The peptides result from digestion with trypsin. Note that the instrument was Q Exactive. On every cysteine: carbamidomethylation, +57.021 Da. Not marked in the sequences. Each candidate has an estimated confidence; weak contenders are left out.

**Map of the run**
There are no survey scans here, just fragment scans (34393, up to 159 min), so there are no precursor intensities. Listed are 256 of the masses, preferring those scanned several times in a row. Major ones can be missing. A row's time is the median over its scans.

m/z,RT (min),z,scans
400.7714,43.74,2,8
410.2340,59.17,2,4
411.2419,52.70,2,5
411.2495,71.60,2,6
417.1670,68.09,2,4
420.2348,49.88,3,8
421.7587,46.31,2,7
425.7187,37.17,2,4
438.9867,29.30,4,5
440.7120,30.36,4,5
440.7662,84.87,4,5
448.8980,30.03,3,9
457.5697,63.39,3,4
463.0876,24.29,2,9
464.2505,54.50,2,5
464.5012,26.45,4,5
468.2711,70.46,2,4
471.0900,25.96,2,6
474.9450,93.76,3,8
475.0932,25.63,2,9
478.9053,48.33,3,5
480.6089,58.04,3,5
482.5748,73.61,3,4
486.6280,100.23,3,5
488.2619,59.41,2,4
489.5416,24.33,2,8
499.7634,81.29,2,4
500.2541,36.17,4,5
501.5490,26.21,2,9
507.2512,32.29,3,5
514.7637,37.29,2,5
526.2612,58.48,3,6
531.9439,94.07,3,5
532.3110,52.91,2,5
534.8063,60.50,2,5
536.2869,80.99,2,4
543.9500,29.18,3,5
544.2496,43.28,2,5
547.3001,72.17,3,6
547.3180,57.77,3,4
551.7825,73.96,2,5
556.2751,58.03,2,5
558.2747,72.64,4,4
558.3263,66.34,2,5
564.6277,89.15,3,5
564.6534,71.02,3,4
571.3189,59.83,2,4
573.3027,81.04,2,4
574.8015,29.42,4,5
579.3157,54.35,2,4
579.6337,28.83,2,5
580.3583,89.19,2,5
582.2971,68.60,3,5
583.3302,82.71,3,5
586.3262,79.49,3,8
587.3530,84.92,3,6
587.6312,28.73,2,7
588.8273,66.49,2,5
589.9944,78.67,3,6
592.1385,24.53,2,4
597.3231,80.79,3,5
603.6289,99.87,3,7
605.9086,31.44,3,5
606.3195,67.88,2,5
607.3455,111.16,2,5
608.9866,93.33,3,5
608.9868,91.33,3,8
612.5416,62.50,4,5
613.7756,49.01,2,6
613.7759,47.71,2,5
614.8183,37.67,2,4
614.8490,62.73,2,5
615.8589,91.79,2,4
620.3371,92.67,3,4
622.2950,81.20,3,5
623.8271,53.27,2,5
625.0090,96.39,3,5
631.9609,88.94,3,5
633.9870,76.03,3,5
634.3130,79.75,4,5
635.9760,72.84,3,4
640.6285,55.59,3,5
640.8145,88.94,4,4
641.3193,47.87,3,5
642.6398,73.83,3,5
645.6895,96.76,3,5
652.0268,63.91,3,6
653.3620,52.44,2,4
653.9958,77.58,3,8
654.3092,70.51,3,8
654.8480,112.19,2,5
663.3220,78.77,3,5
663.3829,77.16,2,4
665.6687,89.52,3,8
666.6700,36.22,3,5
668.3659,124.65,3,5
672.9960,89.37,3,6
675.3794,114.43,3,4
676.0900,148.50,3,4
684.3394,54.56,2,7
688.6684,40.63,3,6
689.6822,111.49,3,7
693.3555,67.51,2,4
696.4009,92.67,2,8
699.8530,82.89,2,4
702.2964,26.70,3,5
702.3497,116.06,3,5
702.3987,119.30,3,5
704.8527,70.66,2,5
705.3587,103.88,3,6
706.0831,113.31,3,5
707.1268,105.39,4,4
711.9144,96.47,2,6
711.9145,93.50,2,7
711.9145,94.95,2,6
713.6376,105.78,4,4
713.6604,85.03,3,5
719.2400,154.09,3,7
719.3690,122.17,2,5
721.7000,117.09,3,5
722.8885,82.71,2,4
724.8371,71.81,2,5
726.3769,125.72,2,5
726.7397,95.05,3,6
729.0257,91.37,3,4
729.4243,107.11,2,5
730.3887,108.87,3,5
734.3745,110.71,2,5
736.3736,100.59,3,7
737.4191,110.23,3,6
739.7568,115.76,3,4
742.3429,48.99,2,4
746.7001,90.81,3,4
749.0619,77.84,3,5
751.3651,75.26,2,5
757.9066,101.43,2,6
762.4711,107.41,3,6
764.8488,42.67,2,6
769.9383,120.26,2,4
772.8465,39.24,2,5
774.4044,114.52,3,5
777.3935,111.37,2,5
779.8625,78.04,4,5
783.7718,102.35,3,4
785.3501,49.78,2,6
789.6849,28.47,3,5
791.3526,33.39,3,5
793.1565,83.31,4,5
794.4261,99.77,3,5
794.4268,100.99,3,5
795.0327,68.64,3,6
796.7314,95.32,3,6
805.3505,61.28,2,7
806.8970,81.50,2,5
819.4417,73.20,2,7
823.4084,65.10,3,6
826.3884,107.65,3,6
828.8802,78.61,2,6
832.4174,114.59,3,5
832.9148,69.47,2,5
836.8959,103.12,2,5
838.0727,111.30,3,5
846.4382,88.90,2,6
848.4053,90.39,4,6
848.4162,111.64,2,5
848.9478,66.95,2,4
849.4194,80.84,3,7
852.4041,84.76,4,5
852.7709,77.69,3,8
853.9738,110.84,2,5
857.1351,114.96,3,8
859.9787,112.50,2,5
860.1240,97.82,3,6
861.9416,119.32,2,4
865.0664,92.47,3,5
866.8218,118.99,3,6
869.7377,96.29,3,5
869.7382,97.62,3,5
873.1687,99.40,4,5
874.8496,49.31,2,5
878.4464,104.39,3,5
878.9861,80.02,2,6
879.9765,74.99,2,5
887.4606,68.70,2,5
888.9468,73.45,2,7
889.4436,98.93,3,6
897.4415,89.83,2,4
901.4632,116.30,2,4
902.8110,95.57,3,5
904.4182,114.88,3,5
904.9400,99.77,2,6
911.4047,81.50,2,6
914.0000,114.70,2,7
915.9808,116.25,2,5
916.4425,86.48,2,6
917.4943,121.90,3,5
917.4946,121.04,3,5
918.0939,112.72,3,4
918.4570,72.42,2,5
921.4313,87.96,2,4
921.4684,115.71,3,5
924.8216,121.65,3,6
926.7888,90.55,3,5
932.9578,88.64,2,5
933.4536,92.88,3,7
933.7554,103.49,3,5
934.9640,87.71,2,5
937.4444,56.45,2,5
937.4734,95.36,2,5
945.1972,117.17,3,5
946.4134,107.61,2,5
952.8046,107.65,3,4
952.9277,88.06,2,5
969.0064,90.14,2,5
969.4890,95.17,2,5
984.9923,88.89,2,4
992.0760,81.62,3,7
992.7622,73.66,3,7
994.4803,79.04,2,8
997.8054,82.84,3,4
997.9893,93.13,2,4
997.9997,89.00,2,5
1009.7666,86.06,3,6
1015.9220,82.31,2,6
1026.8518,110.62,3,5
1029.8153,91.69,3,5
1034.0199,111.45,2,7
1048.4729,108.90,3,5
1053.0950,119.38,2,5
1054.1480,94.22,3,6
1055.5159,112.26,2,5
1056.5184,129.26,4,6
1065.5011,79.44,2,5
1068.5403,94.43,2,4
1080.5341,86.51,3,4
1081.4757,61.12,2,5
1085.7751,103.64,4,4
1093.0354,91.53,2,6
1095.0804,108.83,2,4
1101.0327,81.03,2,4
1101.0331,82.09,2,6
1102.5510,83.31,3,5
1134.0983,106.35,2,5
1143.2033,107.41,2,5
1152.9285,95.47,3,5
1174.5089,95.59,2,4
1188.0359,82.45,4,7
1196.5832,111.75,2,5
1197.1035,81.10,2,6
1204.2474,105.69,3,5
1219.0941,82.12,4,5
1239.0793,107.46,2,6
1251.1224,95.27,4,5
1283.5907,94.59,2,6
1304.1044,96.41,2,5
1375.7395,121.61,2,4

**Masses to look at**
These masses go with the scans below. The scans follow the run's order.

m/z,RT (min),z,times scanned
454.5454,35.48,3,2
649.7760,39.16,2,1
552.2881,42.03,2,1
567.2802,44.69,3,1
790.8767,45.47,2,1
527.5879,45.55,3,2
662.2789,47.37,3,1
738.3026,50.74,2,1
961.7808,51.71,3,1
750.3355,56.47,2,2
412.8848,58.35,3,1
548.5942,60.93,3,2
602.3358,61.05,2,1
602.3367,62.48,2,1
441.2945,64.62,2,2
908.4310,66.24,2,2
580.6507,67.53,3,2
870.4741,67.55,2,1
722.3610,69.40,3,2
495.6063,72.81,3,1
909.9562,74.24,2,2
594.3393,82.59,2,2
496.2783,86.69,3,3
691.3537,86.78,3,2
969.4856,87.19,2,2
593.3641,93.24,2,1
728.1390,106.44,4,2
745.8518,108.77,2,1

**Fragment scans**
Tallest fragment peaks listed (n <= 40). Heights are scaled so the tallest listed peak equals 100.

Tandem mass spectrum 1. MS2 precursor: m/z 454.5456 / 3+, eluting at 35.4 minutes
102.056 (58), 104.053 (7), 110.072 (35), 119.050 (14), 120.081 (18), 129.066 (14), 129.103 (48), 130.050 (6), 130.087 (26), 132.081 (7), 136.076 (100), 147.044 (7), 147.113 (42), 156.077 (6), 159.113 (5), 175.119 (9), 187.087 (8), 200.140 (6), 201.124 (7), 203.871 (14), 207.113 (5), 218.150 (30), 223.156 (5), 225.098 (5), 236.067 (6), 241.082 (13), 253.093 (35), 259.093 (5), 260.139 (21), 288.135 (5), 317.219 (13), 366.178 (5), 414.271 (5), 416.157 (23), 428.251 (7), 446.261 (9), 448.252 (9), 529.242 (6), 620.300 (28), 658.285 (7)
Ranked matches:
1. YDHIEEEEVAK [0.99]
Fragment assignments:
| m/z | ion |
|---|---|
| 102.056 | imm E |
| 110.072 | imm H |
| 129.103 | y1-H2O |
| 130.087 | y1-NH3 |
| 136.076 | imm Y |
| 147.113 | y1 |
| 159.113 | y3^2 |
| 200.140 | y2-H2O |
| 201.124 | y2-NH3 |
| 218.150 | y2 |
| 225.098 | internal-DH-CO |
| 241.082 | internal-EE-H2O |
| 253.093 | internal-DH |
| 259.093 | internal-EE |
| 317.219 | y3 |
| 366.178 | internal-DHI |
| 416.157 | b3 |
| 428.251 | y4-H2O |
| 446.261 | y4 |
| 529.242 | b4 |
| 658.285 | b5 |

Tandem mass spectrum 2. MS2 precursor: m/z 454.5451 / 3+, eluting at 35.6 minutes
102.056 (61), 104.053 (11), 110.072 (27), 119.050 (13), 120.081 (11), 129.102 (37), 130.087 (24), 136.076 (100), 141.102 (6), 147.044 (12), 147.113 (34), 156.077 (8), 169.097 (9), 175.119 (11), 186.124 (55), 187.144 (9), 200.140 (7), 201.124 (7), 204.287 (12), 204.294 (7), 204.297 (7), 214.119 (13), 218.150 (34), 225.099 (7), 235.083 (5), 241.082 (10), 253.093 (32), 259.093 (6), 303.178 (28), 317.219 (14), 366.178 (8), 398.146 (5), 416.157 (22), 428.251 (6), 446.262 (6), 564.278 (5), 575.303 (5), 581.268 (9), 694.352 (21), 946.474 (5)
The same precursor as scan 1 and at about the same time. Recurring here: that scan's b3, y1, y2, y3 and y4.
Ranked matches:
1. YDHIEEEEVAK [0.99]
Fragment assignments:
| m/z | ion |
|---|---|
| 102.056 | imm E |
| 110.072 | imm H |
| 129.102 | y1-H2O |
| 130.087 | y1-NH3 |
| 136.076 | imm Y |
| 147.113 | y1 |
| 200.140 | y2-H2O |
| 201.124 | y2-NH3 |
| 218.150 | y2 |
| 225.099 | internal-DH-CO |
| 241.082 | internal-EE-H2O |
| 253.093 | internal-DH |
| 259.093 | internal-EE |
| 317.219 | y3 |
| 366.178 | internal-DHI |
| 398.146 | b3-H2O |
| 416.157 | b3 |
| 428.251 | y4-H2O |
| 446.262 | y4 |
| 575.303 | y5 |
| 946.474 | y8 |

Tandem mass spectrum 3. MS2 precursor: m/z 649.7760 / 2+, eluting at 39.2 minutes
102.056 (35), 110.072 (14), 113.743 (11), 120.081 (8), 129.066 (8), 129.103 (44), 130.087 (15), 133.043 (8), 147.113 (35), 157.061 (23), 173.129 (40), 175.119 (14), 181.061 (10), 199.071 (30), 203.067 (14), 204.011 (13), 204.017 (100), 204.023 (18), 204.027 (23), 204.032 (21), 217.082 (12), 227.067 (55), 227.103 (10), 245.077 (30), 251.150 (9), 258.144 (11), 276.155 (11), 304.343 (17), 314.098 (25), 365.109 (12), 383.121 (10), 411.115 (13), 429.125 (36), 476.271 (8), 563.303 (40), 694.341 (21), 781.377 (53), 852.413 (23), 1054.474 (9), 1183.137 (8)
Ranked matches:
1. EDSDASM[+15.9949]ASLEK [0.99]
Fragment assignments:
| m/z | ion |
|---|---|
| 102.056 | a1 |
| 129.103 | y1-H2O |
| 130.087 | y1-NH3 |
| 147.113 | y1 |
| 203.067 | internal-DS |
| 217.082 | a2 |
| 227.067 | b2-H2O |
| 245.077 | b2 |
| 258.144 | y2-H2O |
| 276.155 | y2 |
| 314.098 | b3-H2O |
| 429.125 | b4-H2O |
| 476.271 | y4 |
| 694.341 | y6 |
| 781.377 | y7 |
| 852.413 | y8 |
| 1054.474 | y10 |

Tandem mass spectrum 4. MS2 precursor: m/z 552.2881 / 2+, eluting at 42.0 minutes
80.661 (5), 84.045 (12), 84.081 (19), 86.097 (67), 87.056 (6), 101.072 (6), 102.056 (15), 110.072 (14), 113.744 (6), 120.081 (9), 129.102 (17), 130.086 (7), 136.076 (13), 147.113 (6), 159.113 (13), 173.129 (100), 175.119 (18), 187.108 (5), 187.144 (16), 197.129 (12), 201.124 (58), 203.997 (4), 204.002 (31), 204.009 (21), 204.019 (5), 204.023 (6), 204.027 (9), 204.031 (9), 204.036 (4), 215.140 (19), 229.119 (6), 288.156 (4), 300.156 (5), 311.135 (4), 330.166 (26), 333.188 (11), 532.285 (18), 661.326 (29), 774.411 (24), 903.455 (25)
Ranked matches:
1. SLEIEAQASR [0.99]
Fragment assignments:
| m/z | ion |
|---|---|
| 84.045 | imm E-H2O |
| 86.097 | imm L/I |
| 101.072 | imm Q |
| 102.056 | imm E |
| 173.129 | a2 |
| 175.119 | y1 |
| 201.124 | b2 |
| 330.166 | b3 |
| 333.188 | y3 |
| 532.285 | y5 |
| 661.326 | y6 |
| 774.411 | y7 |
| 903.455 | y8 |

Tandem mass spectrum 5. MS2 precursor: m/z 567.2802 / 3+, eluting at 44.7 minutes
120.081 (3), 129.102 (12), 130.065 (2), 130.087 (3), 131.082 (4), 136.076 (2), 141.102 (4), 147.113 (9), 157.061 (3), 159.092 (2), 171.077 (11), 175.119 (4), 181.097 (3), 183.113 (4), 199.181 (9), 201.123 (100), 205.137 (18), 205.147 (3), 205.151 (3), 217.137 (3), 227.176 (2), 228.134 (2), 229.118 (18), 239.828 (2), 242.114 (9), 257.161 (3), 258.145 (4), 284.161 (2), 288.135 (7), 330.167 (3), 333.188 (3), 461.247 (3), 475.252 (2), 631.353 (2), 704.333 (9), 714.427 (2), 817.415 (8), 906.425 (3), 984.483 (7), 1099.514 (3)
Ranked matches:
1. DLTSALDESHRAEQK [0.99]
Fragment assignments:
| m/z | ion |
|---|---|
| 129.102 | y1-H2O |
| 130.087 | y1-NH3 |
| 147.113 | y1 |
| 201.123 | a2 |
| 229.118 | b2 |
| 257.161 | y2-H2O |
| 258.145 | y2-NH3 |
| 330.167 | b3 |
| 475.252 | y4 |
| 631.353 | y5 |
| 704.333 | b13-H2O^2 |
| 984.483 | y8 |
| 1099.514 | y9 |

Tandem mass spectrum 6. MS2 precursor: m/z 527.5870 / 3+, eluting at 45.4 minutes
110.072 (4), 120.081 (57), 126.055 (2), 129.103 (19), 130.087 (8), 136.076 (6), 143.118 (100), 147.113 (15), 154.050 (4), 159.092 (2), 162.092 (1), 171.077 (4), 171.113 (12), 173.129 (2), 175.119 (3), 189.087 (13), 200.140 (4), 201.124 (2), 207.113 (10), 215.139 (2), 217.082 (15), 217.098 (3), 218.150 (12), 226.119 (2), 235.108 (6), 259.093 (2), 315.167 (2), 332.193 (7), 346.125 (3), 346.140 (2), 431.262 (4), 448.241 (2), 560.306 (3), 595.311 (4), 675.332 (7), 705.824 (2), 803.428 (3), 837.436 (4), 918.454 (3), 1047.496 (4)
Ranked matches:
1. GIFSEEDKDEVNAK [0.99]
Fragment assignments:
| m/z | ion |
|---|---|
| 120.081 | imm F |
| 129.103 | y1-H2O |
| 130.087 | y1-NH3 |
| 143.118 | a2 |
| 147.113 | y1 |
| 171.113 | b2 |
| 189.087 | internal-SE-CO |
| 200.140 | y2-H2O |
| 201.124 | y2-NH3 |
| 207.113 | internal-FS-CO |
| 217.082 | internal-SE |
| 217.098 | internal-FS-H2O |
| 218.150 | y2 |
| 235.108 | internal-FS |
| 259.093 | internal-EE |
| 315.167 | y3-NH3 |
| 332.193 | y3 |
| 346.125 | internal-SEE |
| 431.262 | y4 |
| 560.306 | y5 |
| 675.332 | y6 |
| 705.824 | y12^2 |
| 803.428 | y7 |
| 918.454 | y8 |
| 1047.496 | y9 |

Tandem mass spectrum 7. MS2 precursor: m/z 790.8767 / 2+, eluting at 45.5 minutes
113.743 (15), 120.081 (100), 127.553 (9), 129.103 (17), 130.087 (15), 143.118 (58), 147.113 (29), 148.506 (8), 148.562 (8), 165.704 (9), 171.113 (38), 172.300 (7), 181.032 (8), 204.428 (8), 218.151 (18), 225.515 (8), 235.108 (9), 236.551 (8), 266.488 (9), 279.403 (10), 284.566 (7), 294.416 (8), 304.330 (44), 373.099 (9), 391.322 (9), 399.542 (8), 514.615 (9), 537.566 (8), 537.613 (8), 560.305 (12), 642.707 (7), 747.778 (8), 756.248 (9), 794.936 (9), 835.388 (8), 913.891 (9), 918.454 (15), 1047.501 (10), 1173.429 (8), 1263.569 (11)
Same neutral mass as scan 6, at another charge and at about the same time. Recurring here: scan 6's b2, y1, y2, y5, y8 and y9.
Ranked matches:
1. GIFSEEDKDEVNAK [0.99]
Fragment assignments:
| m/z | ion |
|---|---|
| 120.081 | imm F |
| 129.103 | y1-H2O |
| 130.087 | y1-NH3 |
| 143.118 | a2 |
| 147.113 | y1 |
| 171.113 | b2 |
| 218.151 | y2 |
| 235.108 | internal-FS |
| 560.305 | y5 |
| 918.454 | y8 |
| 1047.501 | y9 |
| 1263.569 | y11 |

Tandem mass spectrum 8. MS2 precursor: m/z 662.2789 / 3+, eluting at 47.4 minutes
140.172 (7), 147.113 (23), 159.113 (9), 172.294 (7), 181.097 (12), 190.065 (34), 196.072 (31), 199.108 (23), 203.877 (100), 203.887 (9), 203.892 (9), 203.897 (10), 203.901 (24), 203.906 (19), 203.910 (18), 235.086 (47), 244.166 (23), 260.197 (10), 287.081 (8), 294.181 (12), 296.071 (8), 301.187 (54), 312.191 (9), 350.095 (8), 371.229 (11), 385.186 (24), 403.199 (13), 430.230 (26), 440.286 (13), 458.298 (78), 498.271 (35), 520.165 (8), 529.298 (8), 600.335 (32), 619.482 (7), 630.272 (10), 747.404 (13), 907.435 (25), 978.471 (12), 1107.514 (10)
Ranked matches: not identified

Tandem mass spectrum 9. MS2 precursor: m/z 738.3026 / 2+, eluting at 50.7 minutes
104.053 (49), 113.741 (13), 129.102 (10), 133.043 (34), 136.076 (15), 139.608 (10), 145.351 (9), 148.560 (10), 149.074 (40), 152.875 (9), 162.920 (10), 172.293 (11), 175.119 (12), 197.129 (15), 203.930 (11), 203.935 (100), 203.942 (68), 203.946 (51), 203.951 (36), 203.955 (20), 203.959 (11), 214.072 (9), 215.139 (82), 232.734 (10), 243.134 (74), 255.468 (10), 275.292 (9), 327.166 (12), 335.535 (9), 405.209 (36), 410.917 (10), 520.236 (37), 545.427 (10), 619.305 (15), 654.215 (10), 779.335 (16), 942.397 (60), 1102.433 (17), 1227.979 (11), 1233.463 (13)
Ranked matches:
1. ELMCYCVDSNGK [0.99]
Fragment assignments:
| m/z | ion |
|---|---|
| 104.053 | imm M |
| 129.102 | y1-H2O |
| 133.043 | imm C(cam) |
| 136.076 | imm Y |
| 215.139 | a2 |
| 243.134 | b2 |
| 405.209 | y4 |
| 520.236 | y5 |
| 619.305 | y6 |
| 779.335 | y7 |
| 942.397 | y8 |
| 1102.433 | y9 |
| 1233.463 | y10 |

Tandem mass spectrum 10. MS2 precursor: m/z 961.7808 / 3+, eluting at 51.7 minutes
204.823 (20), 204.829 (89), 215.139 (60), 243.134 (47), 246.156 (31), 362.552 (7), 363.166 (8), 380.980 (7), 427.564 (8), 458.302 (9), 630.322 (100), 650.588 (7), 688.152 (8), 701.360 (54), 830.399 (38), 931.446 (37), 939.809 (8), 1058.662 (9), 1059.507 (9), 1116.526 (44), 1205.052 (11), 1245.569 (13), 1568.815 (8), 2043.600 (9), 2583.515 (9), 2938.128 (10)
Ranked matches:
1. LEADESISVAHEASAQEGQTEAPSAEAR [0.90]
Fragment assignments:
| m/z | ion |
|---|---|
| 215.139 | a2 |
| 243.134 | b2 |
| 246.156 | y2 |
| 630.322 | y6 |
| 701.360 | y7 |
| 830.399 | y8 |
| 931.446 | y9 |
| 1059.507 | y10 |
| 1116.526 | y11 |
| 1245.569 | y12 |

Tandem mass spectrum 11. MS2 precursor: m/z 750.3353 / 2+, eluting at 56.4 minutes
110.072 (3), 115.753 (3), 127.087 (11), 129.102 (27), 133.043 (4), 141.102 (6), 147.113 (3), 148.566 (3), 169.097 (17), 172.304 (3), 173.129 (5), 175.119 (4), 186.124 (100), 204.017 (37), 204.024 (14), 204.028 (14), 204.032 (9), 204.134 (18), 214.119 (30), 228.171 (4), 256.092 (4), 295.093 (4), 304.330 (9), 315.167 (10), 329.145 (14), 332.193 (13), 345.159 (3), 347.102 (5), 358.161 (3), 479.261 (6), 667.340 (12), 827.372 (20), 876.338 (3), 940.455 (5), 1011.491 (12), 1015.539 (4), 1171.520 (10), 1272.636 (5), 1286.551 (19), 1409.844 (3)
Ranked matches:
1. NVDCALCSTFQGK [0.99]
Fragment assignments:
| m/z | ion |
|---|---|
| 129.102 | y1-H2O |
| 133.043 | imm C(cam) |
| 147.113 | y1 |
| 186.124 | a2 |
| 204.134 | y2 |
| 214.119 | b2 |
| 315.167 | y3-NH3 |
| 329.145 | b3 |
| 332.193 | y3 |
| 345.159 | internal-CAL |
| 347.102 | internal-DCA |
| 479.261 | y4 |
| 667.340 | y6 |
| 827.372 | y7 |
| 940.455 | y8 |
| 1011.491 | y9 |
| 1171.520 | y10 |
| 1286.551 | y11 |

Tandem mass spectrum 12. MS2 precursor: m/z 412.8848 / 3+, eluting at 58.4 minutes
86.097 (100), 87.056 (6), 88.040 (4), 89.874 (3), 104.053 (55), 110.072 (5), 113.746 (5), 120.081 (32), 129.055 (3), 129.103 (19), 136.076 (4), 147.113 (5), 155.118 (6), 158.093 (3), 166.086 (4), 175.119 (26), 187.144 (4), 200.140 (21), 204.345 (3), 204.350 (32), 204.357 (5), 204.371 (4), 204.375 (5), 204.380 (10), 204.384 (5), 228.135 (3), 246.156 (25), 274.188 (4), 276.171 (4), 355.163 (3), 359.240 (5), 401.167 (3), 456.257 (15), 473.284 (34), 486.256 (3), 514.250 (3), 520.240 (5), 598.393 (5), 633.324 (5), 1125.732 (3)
Ranked matches:
1. FKEDLMNIAR [0.98]
Fragment assignments:
| m/z | ion |
|---|---|
| 86.097 | imm L/I |
| 87.056 | imm N |
| 88.040 | imm D |
| 104.053 | imm M |
| 120.081 | imm F |
| 158.093 | y1-NH3 |
| 175.119 | y1 |
| 200.140 | internal-NI-CO |
| 228.135 | internal-NI |
| 246.156 | y2 |
| 276.171 | b2 |
| 359.240 | y3 |
| 456.257 | y4-NH3 |
| 473.284 | y4 |
| 486.256 | internal-KEDL |
| 520.240 | b4 |
| 633.324 | b5 |

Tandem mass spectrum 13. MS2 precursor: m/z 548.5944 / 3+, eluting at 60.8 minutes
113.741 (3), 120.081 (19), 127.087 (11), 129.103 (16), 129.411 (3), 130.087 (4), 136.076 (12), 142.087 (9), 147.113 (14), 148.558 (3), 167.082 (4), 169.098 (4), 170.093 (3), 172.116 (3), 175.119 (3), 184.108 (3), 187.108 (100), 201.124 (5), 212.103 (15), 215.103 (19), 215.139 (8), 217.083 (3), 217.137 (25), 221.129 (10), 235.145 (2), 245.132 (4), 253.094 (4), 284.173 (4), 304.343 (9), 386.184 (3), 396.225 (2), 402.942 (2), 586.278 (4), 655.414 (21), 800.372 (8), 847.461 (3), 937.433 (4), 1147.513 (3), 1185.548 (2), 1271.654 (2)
Ranked matches:
1. DVMITFHDVGMNHK [0.99]
Fragment assignments:
| m/z | ion |
|---|---|
| 120.081 | imm F |
| 129.103 | y1-H2O |
| 130.087 | y1-NH3 |
| 147.113 | y1 |
| 187.108 | a2 |
| 215.103 | b2 |
| 215.139 | internal-IT |
| 217.137 | internal-MI-CO |
| 245.132 | internal-MI |
| 253.094 | internal-HD |
| 284.173 | y2 |
| 386.184 | internal-TFH |
| 586.278 | y5 |
| 800.372 | y7 |
| 937.433 | y8 |
| 1185.548 | y10 |

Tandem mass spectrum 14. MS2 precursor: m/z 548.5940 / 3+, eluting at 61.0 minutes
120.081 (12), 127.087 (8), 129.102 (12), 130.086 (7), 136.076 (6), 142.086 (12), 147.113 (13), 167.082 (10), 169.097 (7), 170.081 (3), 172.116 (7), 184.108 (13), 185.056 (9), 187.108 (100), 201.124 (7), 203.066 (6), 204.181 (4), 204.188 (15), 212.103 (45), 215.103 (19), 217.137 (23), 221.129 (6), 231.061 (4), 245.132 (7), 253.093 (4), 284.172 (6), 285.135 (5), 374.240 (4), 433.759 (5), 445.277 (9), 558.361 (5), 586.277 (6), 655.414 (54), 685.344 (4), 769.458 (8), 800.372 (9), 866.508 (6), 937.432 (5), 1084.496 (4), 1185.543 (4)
The same precursor as scan 13 and at about the same time. The peaks in common include that scan's b2, y1, y2, y5, y7, y8 and y10.
Ranked matches:
1. DVMITFHDVGMNHK [0.99]
Fragment assignments:
| m/z | ion |
|---|---|
| 120.081 | imm F |
| 129.102 | y1-H2O |
| 130.086 | y1-NH3 |
| 147.113 | y1 |
| 187.108 | a2 |
| 215.103 | b2 |
| 284.172 | y2 |
| 586.277 | y5 |
| 685.344 | y6 |
| 800.372 | y7 |
| 937.432 | y8 |
| 1084.496 | y9 |
| 1185.543 | y10 |
Likely interfering peptide: DDPNPLANLK/2 at m/z 548.79, with b2 231.061, y3 374.240, y4 445.277, y5 558.361, y6 655.414, y7 769.458, y8 866.508

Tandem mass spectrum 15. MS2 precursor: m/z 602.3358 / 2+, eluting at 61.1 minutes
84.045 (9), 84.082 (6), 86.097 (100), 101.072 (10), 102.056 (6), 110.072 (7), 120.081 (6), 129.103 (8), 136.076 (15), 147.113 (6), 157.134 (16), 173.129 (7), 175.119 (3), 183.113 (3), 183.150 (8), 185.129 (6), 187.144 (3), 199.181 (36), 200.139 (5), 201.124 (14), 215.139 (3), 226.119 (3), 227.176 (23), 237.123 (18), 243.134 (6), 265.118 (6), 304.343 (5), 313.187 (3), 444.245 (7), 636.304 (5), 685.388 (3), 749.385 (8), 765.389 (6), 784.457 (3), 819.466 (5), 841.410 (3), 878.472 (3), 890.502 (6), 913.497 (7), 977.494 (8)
Ranked matches:
1. ILEVIENM[+15.9949]VK [0.90]
Fragment assignments:
| m/z | ion |
|---|---|
| 84.045 | imm E-H2O |
| 84.082 | imm K-NH3 |
| 86.097 | imm L/I |
| 102.056 | imm E |
| 129.103 | y1-H2O |
| 147.113 | y1 |
| 199.181 | a2 |
| 215.139 | internal-LE-CO |
| 227.176 | b2 |
| 243.134 | internal-LE |
| 636.304 | y5 |
| 685.388 | y6-CH4SO |
| 749.385 | y6 |
| 784.457 | y7-CH4SO |
| 913.497 | y8-CH4SO |
| 977.494 | y8 |

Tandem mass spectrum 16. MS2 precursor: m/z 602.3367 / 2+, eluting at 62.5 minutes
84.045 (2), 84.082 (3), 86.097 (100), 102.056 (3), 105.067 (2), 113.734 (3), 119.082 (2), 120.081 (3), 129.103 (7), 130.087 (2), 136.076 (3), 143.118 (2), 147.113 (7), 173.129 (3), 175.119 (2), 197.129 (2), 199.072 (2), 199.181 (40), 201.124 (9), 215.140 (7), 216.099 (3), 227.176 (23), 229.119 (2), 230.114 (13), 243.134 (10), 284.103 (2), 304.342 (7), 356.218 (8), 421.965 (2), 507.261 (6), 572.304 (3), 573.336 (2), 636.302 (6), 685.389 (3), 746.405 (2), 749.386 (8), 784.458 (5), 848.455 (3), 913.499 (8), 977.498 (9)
The same precursor as scan 15. Shared peaks include that scan's b2, y1, y5, y6 and y8.
Ranked matches:
1. ILEVIENM[+15.9949]VK [0.99]
Fragment assignments:
| m/z | ion |
|---|---|
| 84.045 | imm E-H2O |
| 84.082 | imm K-NH3 |
| 86.097 | imm L/I |
| 102.056 | imm E |
| 129.103 | y1-H2O |
| 130.087 | y1-NH3 |
| 147.113 | y1 |
| 199.181 | a2 |
| 201.124 | internal-EV-CO |
| 215.140 | internal-LE-CO |
| 227.176 | b2 |
| 229.119 | internal-EV |
| 243.134 | internal-LE |
| 356.218 | b3 |
| 507.261 | y4 |
| 572.304 | y5-CH4SO |
| 636.302 | y5 |
| 685.389 | y6-CH4SO |
| 749.386 | y6 |
| 784.458 | y7-CH4SO |
| 848.455 | y7 |
| 913.499 | y8-CH4SO |
| 977.498 | y8 |

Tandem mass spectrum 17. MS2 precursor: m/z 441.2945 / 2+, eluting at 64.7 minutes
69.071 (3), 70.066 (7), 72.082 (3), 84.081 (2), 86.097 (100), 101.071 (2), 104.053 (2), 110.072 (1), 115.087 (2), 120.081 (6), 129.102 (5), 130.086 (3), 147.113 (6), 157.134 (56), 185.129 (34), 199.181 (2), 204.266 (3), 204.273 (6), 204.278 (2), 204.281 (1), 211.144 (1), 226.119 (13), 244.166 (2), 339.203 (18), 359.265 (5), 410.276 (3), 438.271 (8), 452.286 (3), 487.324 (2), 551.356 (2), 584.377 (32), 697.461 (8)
Ranked matches:
1. AIIPQLVK [0.85]
Fragment assignments:
| m/z | ion |
|---|---|
| 70.066 | imm P |
| 72.082 | imm V |
| 84.081 | imm K-NH3 |
| 86.097 | imm L/I |
| 101.071 | imm Q |
| 129.102 | y1-H2O |
| 130.086 | y1-NH3 |
| 147.113 | y1 |
| 157.134 | a2 |
| 185.129 | b2 |
| 211.144 | internal-IP |
| 226.119 | internal-PQ |
| 244.166 | y4^2 |
| 339.203 | internal-IPQ |
| 359.265 | y3 |
| 438.271 | internal-PQLV |
| 452.286 | internal-IIPQ |
| 487.324 | y4 |
| 584.377 | y5 |
| 697.461 | y6 |

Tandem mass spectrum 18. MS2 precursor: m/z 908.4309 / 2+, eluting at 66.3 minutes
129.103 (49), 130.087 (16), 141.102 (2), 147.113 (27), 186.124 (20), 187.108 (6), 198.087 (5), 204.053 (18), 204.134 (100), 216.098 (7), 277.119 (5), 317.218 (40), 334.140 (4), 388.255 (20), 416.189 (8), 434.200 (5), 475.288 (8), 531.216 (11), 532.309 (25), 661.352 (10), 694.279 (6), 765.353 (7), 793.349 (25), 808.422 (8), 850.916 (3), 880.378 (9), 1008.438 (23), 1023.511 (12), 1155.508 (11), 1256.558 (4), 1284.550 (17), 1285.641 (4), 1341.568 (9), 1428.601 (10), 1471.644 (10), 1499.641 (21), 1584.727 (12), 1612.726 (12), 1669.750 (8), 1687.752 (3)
Ranked matches: not identified

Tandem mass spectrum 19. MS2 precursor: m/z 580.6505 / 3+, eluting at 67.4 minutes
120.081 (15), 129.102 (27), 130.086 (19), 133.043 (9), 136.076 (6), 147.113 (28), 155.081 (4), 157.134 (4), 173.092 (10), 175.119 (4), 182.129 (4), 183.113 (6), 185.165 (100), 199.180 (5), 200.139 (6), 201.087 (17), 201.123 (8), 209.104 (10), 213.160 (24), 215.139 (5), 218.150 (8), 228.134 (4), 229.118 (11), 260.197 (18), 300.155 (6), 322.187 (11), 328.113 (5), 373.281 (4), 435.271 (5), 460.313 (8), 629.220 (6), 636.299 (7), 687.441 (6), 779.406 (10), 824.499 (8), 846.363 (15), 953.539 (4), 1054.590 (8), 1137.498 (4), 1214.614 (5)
Ranked matches:
1. LVEALCTEHNISLLK [0.99]
Fragment assignments:
| m/z | ion |
|---|---|
| 129.102 | y1-H2O |
| 130.086 | y1-NH3 |
| 133.043 | imm C(cam) |
| 147.113 | y1 |
| 173.092 | internal-EA-CO |
| 183.113 | internal-IS-H2O |
| 185.165 | a2 |
| 200.139 | internal-NI-CO |
| 201.087 | internal-EA |
| 201.123 | internal-IS |
| 213.160 | b2 |
| 228.134 | internal-NI |
| 229.118 | internal-VE |
| 260.197 | y2 |
| 300.155 | internal-VEA |
| 373.281 | y3 |
| 460.313 | y4 |
| 687.441 | y6 |
| 824.499 | y7 |
| 953.539 | y8 |
| 1054.590 | y9 |
| 1214.614 | y10 |

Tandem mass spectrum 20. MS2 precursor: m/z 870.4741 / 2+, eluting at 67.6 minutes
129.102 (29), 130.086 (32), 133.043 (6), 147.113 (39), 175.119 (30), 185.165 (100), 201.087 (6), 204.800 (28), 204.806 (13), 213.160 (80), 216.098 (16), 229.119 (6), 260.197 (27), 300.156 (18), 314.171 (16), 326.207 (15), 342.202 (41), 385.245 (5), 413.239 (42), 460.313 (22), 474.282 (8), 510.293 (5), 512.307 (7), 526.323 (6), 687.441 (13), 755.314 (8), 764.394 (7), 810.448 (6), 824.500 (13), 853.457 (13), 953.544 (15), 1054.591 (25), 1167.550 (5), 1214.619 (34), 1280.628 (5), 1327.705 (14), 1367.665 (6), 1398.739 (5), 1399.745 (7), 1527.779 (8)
Same neutral mass as scan 19, at another charge and at about the same time. Shared peaks include that scan's y1, y2, y4, y6, y7, y8, y9 and y10.
Ranked matches:
1. LVEALCTEHNISLLK [0.99]
Fragment assignments:
| m/z | ion |
|---|---|
| 129.102 | y1-H2O |
| 130.086 | y1-NH3 |
| 133.043 | imm C(cam) |
| 147.113 | y1 |
| 185.165 | a2 |
| 201.087 | internal-EA |
| 213.160 | b2 |
| 229.119 | internal-VE |
| 260.197 | y2 |
| 300.156 | internal-VEA |
| 314.171 | internal-EAL |
| 342.202 | b3 |
| 385.245 | a4 |
| 413.239 | b4 |
| 460.313 | y4 |
| 526.323 | b5 |
| 687.441 | y6 |
| 764.394 | y13^2 |
| 824.500 | y7 |
| 953.544 | y8 |
| 1054.591 | y9 |
| 1167.550 | b10 |
| 1214.619 | y10 |
| 1280.628 | b11 |
| 1327.705 | y11 |
| 1367.665 | b12 |
| 1398.739 | y12 |
| 1399.745 | y12 M+1 |
| 1527.779 | y13 |

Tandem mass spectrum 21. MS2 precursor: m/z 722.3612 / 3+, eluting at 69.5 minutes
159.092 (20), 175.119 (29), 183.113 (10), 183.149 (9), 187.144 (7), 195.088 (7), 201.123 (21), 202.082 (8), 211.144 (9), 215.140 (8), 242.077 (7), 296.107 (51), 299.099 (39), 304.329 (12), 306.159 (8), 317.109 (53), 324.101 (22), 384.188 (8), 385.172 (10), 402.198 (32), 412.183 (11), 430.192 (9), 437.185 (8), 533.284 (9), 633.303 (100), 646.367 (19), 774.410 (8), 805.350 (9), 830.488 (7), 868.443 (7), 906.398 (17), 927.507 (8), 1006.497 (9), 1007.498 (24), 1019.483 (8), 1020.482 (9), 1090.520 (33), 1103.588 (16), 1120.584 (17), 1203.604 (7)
Ranked matches:
1. GGSDIPLQGHLALTGDPTEMR [0.99]
Fragment assignments:
| m/z | ion |
|---|---|
| 175.119 | y1 |
| 183.149 | internal-IP-CO |
| 187.144 | internal-LT-CO |
| 195.088 | internal-GH |
| 202.082 | b3 |
| 211.144 | internal-IP |
| 215.140 | internal-LT |
| 299.099 | b4-H2O |
| 306.159 | y2 |
| 317.109 | b4 |
| 402.198 | a5 |
| 412.183 | b5-H2O |
| 430.192 | b5 |
| 533.284 | internal-PLQGH |
| 633.303 | y5 |
| 646.367 | internal-PLQGHL |
| 805.350 | y7 |
| 868.443 | y16^2 |
| 906.398 | y8 |
| 1019.483 | y9 |
| 1020.482 | y9 M+1 |
| 1090.520 | y10 |
| 1203.604 | y11 |

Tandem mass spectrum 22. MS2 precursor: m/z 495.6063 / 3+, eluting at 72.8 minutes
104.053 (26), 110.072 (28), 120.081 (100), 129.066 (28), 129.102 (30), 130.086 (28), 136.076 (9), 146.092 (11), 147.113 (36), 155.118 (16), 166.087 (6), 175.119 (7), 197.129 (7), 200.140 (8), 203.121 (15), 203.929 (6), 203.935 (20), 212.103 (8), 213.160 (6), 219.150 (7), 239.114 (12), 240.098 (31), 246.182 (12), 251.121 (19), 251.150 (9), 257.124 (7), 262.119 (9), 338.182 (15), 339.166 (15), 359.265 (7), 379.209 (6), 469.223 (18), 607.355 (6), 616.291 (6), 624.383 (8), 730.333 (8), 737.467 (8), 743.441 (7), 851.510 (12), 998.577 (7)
Ranked matches:
1. QQVMFNLQHLVK [0.99]
Fragment assignments:
| m/z | ion |
|---|---|
| 104.053 | imm M |
| 110.072 | imm H |
| 120.081 | imm F |
| 129.102 | y1-H2O |
| 130.086 | y1-NH3 |
| 147.113 | y1 |
| 213.160 | internal-LV |
| 239.114 | b2-H2O |
| 240.098 | b2-NH3 |
| 246.182 | y2 |
| 251.150 | internal-HL |
| 257.124 | b2 |
| 262.119 | internal-FN |
| 338.182 | b3-H2O |
| 339.166 | b3-NH3 |
| 359.265 | y3 |
| 379.209 | internal-LQH |
| 469.223 | b4-H2O |
| 607.355 | y5-NH3 |
| 616.291 | b5-H2O |
| 624.383 | y5 |
| 730.333 | b6-H2O |
| 737.467 | y6 |
| 851.510 | y7 |
| 998.577 | y8 |

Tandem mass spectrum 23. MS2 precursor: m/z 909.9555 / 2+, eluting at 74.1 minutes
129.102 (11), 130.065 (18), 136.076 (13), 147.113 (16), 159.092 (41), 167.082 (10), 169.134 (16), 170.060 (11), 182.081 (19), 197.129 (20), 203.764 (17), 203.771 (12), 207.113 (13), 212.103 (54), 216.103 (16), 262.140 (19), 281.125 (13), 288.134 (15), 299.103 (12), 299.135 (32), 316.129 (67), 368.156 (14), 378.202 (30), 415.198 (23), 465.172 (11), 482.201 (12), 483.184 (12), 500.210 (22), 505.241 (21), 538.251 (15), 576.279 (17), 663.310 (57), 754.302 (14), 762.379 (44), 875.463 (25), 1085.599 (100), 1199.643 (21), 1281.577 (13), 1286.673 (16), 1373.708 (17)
Ranked matches:
1. FSPNSSNPIIVSAGWDK [0.99]
Fragment assignments:
| m/z | ion |
|---|---|
| 129.102 | y1-H2O |
| 147.113 | y1 |
| 159.092 | imm W |
| 207.113 | a2 |
| 212.103 | internal-PN |
| 262.140 | y2 |
| 281.125 | internal-SPN-H2O |
| 299.135 | internal-SPN |
| 500.210 | internal-PNSSN |
| 505.241 | y4 |
| 576.279 | y5 |
| 663.310 | y6 |
| 762.379 | y7 |
| 875.463 | y8 |
| 1085.599 | y10 |
| 1199.643 | y11 |
| 1286.673 | y12 |
| 1373.708 | y13 |

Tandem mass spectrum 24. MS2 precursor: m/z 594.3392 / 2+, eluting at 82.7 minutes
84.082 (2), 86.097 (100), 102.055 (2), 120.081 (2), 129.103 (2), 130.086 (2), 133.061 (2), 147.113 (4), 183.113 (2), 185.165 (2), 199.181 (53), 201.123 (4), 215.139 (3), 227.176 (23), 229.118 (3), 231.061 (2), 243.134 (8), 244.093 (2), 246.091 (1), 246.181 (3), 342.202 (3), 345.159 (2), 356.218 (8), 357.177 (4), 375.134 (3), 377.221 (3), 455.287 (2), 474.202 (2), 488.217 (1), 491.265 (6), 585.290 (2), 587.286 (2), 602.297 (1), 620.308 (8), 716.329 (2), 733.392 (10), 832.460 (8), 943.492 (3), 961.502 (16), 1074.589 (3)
Compared with scan 15, this peptide measures about 15.99 Da lighter. Recurring here: that scan's b2 and y1. Moved by the same mass: scan 15's y5 to 620.308, y6 to 733.392, y8 to 961.502.
Ranked matches:
1. ILEVIENMVK [0.99]
Fragment assignments:
| m/z | ion |
|---|---|
| 84.082 | imm K-NH3 |
| 86.097 | imm L/I |
| 102.055 | imm E |
| 129.103 | y1-H2O |
| 130.086 | y1-NH3 |
| 147.113 | y1 |
| 199.181 | a2 |
| 201.123 | internal-EV-CO |
| 215.139 | internal-LE-CO |
| 227.176 | b2 |
| 229.118 | internal-EV |
| 243.134 | internal-LE |
| 244.093 | internal-EN |
| 246.091 | internal-NM |
| 246.181 | y2 |
| 342.202 | internal-LEV |
| 345.159 | internal-NMV |
| 356.218 | b3 |
| 357.177 | internal-IEN |
| 375.134 | internal-ENM |
| 377.221 | y3 |
| 455.287 | b4 |
| 474.202 | internal-ENMV |
| 488.217 | internal-IENM |
| 491.265 | y4 |
| 602.297 | y5-H2O |
| 620.308 | y5 |
| 733.392 | y6 |
| 832.460 | y7 |
| 943.492 | y8-H2O |
| 961.502 | y8 |
| 1074.589 | y9 |

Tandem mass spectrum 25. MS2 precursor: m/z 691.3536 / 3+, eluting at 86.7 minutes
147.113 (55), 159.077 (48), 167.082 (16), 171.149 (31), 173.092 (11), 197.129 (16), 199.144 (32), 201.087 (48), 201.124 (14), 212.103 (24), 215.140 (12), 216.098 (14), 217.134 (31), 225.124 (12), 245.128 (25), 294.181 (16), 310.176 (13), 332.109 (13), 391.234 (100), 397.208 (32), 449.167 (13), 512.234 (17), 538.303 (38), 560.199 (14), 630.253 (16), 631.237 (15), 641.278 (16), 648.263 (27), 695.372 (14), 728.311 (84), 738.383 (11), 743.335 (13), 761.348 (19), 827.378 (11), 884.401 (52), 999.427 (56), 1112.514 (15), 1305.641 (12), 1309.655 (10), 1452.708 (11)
Ranked matches:
1. ASAGSSLISREFQAEFPFK [0.90]
Fragment assignments:
| m/z | ion |
|---|---|
| 147.113 | y1 |
| 159.077 | b2 |
| 212.103 | b3-H2O |
| 216.098 | internal-SAG |
| 294.181 | y2 |
| 391.234 | y3 |
| 538.303 | y4 |
| 738.383 | y6 |
Likely interfering peptide: QAFDDALAELDGVSEDSYK/3 at m/z 691.65, with y2 310.176, y3 397.208, y4 512.234, y5 641.278, b6 648.263, y6 728.311, b7 761.348, y7 827.378, y8 884.401, y9 999.427, y10 1112.514

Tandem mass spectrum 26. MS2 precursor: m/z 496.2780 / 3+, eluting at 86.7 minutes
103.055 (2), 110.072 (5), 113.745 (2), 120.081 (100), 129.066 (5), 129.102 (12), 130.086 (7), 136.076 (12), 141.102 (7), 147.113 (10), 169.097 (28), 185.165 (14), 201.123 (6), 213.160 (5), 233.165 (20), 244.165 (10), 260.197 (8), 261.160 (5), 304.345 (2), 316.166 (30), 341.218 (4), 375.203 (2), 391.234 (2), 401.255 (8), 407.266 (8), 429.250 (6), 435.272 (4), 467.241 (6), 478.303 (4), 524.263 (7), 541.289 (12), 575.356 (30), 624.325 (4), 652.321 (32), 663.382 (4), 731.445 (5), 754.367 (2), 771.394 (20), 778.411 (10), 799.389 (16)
Ranked matches:
1. RFYGQFLPAFLK [0.99]
Fragment assignments:
| m/z | ion |
|---|---|
| 120.081 | imm F |
| 129.102 | y1-H2O |
| 130.086 | y1-NH3 |
| 136.076 | imm Y |
| 141.102 | internal-PA-CO |
| 147.113 | y1 |
| 169.097 | internal-PA |
| 233.165 | internal-FL-CO |
| 260.197 | y2 |
| 261.160 | internal-FL |
| 316.166 | internal-PAF |
| 407.266 | y3 |
| 429.250 | internal-FLPA |
| 467.241 | b3 |
| 478.303 | y4 |
| 524.263 | b4 |
| 575.356 | y5 |
| 624.325 | a5 |
| 652.321 | b5 |
| 771.394 | a6 |
| 799.389 | b6 |

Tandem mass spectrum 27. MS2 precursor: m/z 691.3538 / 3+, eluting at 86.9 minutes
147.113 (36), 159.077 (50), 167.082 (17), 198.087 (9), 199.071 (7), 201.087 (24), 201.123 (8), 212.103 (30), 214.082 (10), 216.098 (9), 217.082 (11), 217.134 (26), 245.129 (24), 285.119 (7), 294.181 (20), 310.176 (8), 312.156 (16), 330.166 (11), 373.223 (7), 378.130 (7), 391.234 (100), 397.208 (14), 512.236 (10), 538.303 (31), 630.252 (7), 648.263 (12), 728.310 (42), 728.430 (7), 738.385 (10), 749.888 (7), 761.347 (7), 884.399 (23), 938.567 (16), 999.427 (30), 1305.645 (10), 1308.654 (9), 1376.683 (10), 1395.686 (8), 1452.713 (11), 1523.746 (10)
Same precursor as scan 25 and at about the same time. The peaks in common include that scan's b2, y1, y2, y3, y4 and y6.
Ranked matches:
1. ASAGSSLISREFQAEFPFK [0.90]
Fragment assignments:
| m/z | ion |
|---|---|
| 147.113 | y1 |
| 159.077 | b2 |
| 198.087 | internal-SAG-H2O |
| 212.103 | b3-H2O |
| 216.098 | internal-SAG |
| 294.181 | y2 |
| 373.223 | y3-H2O |
| 391.234 | y3 |
| 538.303 | y4 |
| 738.385 | y6 |
| 749.888 | y12^2 |
Likely interfering peptide: QAFDDALAELDGVSEDSYK/3 at m/z 691.65, with y2 310.176, y3 397.208, y4 512.236, b6 648.263, y6 728.310, b7 761.347, y8 884.399, y9 999.427

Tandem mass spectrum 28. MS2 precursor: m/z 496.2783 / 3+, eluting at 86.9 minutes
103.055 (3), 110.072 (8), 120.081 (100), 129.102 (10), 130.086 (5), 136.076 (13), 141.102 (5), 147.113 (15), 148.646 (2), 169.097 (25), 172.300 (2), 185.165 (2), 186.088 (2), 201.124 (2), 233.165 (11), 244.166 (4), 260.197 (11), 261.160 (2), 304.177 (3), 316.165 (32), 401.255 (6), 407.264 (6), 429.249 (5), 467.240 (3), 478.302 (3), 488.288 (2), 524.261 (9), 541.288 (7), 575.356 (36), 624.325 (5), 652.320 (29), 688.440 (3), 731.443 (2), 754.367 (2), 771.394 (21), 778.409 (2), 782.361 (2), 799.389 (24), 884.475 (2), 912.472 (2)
The same precursor as scan 26 and at about the same time. The peaks in common include scan 26's b4, b5, b6, y1, y2, y3, y4 and y5.
Ranked matches:
1. RFYGQFLPAFLK [0.99]
Fragment assignments:
| m/z | ion |
|---|---|
| 120.081 | imm F |
| 129.102 | y1-H2O |
| 130.086 | y1-NH3 |
| 136.076 | imm Y |
| 141.102 | internal-PA-CO |
| 147.113 | y1 |
| 169.097 | internal-PA |
| 186.088 | internal-GQ |
| 233.165 | internal-FL-CO |
| 260.197 | y2 |
| 261.160 | internal-FL |
| 304.177 | b2 |
| 316.165 | internal-PAF |
| 407.264 | y3 |
| 429.249 | internal-FLPA |
| 467.240 | b3 |
| 478.302 | y4 |
| 524.261 | b4 |
| 575.356 | y5 |
| 624.325 | a5 |
| 652.320 | b5 |
| 688.440 | y6 |
| 771.394 | a6 |
| 782.361 | b6-NH3 |
| 799.389 | b6 |
| 884.475 | a7 |
| 912.472 | b7 |

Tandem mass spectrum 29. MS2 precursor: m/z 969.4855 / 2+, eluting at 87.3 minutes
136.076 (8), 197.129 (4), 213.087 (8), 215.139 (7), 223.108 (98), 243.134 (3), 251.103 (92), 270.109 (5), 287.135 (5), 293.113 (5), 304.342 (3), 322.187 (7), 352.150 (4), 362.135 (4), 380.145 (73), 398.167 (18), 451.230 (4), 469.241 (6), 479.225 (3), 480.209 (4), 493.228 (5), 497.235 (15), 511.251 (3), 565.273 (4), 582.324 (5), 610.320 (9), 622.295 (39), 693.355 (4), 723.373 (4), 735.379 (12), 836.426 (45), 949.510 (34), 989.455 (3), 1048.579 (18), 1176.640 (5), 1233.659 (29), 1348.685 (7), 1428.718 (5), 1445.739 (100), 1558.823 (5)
Ranked matches:
1. SYELEPGQHVRLPCPR [0.60]
Fragment assignments:
| m/z | ion |
|---|---|
| 136.076 | imm Y |
| 215.139 | internal-EL-CO |
| 223.108 | a2 |
| 243.134 | internal-EL |
| 251.103 | b2 |
| 293.113 | internal-YE |
| 352.150 | a3 |
| 362.135 | b3-H2O |
| 380.145 | b3 |
| 493.228 | b4 |
| 610.320 | y10^2 |
| 723.373 | y12^2 |
| 1428.718 | y12-NH3 |
| 1445.739 | y12 |
| 1558.823 | y13 |

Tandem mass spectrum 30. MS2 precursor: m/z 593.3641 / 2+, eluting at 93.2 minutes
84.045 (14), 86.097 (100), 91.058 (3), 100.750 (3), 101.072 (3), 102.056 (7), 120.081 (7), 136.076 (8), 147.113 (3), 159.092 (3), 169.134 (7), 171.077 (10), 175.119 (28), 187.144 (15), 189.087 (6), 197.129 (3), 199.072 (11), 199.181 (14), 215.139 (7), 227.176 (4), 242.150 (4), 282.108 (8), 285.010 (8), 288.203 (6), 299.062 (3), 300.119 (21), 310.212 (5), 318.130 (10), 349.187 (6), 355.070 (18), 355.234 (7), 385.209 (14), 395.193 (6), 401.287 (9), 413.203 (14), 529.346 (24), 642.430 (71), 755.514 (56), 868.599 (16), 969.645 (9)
Ranked matches:
1. ESTLILQLLR [0.99]
Fragment assignments:
| m/z | ion |
|---|---|
| 84.045 | imm E-H2O |
| 86.097 | imm L/I |
| 101.072 | imm Q |
| 102.056 | a1 |
| 175.119 | y1 |
| 187.144 | internal-TL-CO |
| 189.087 | a2 |
| 197.129 | internal-TL-H2O |
| 199.072 | b2-H2O |
| 199.181 | internal-LI-CO |
| 215.139 | internal-TL |
| 227.176 | internal-LI |
| 242.150 | internal-LQ |
| 288.203 | y2 |
| 300.119 | b3-H2O |
| 318.130 | b3 |
| 355.234 | internal-ILQ |
| 401.287 | y3 |
| 413.203 | b4-H2O |
| 529.346 | y4 |
| 642.430 | y5 |
| 755.514 | y6 |
| 868.599 | y7 |
| 969.645 | y8 |

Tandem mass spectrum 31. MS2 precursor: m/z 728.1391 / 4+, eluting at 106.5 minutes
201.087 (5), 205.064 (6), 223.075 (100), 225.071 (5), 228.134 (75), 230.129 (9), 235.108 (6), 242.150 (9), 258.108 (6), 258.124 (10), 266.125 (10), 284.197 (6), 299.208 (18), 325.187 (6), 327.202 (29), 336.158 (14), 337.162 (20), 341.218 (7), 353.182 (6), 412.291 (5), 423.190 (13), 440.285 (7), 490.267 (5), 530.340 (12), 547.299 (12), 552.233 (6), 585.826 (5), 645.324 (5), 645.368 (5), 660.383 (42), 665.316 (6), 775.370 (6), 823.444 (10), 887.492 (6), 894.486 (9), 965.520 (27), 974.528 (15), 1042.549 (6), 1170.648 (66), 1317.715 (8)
Ranked matches:
1. GHAAPILYAAWAEAGLFPVSELDNLRK [0.99]
Fragment assignments:
| m/z | ion |
|---|---|
| 242.150 | internal-AGL |
| 258.108 | internal-EAG |
| 266.125 | b3 |
| 337.162 | b4 |
| 530.340 | y4 |
| 547.299 | b6 |
| 585.826 | y10^2 |
| 645.368 | y5 |
| 660.383 | b7 |
| 823.444 | b8 |
| 887.492 | y7 |
| 894.486 | b9 |
| 965.520 | b10 |
| 974.528 | y8 |
| 1170.648 | y10 |
| 1317.715 | y11 |

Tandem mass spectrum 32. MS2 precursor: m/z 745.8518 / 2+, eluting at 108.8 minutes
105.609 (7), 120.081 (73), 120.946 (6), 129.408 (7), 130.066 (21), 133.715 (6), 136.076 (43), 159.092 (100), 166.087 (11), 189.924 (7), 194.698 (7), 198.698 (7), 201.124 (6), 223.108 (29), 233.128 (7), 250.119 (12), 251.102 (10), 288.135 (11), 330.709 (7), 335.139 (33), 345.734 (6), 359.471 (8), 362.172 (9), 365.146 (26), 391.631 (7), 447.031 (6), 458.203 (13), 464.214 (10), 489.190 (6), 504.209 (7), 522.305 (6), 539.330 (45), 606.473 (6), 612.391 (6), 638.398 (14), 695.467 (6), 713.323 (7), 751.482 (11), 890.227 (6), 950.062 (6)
Ranked matches:
1. SYNVSINPYTWF [0.65]
Fragment assignments:
| m/z | ion |
|---|---|
| 120.081 | imm F |
| 136.076 | imm Y |
| 159.092 | imm W |
| 166.087 | y1 |
| 201.124 | internal-SI |
| 223.108 | a2 |
| 251.102 | b2 |
| 288.135 | internal-TW |
| 362.172 | internal-PYT |
| 365.146 | b3 |
| 464.214 | b4 |
| 713.323 | y5 |

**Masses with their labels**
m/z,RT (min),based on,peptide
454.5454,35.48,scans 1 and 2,YDHIEEEEVAK
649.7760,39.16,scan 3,EDSDASM[+15.9949]ASLEK
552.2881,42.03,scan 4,SLEIEAQASR
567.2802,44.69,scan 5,DLTSALDESHRAEQK
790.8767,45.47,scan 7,GIFSEEDKDEVNAK
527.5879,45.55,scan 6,GIFSEEDKDEVNAK
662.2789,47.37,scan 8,unknown
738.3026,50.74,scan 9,ELMCYCVDSNGK
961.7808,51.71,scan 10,LEADESISVAHEASAQEGQTEAPSAEAR
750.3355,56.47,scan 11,NVDCALCSTFQGK
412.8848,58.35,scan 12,FKEDLMNIAR
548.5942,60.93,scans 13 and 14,DVMITFHDVGMNHK
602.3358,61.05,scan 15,ILEVIENM[+15.9949]VK
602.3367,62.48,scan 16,ILEVIENM[+15.9949]VK
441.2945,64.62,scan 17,AIIPQLVK
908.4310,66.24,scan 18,unknown
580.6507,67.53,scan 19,LVEALCTEHNISLLK
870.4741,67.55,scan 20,LVEALCTEHNISLLK
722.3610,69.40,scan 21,GGSDIPLQGHLALTGDPTEMR
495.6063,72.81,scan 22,QQVMFNLQHLVK
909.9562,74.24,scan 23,FSPNSSNPIIVSAGWDK
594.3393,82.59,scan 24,ILEVIENMVK
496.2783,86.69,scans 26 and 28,RFYGQFLPAFLK
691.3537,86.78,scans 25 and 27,ASAGSSLISREFQAEFPFK
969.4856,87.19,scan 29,SYELEPGQHVRLPCPR (uncertain)
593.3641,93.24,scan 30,ESTLILQLLR
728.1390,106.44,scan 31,GHAAPILYAAWAEAGLFPVSELDNLRK
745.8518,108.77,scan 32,SYNVSINPYTWF (uncertain)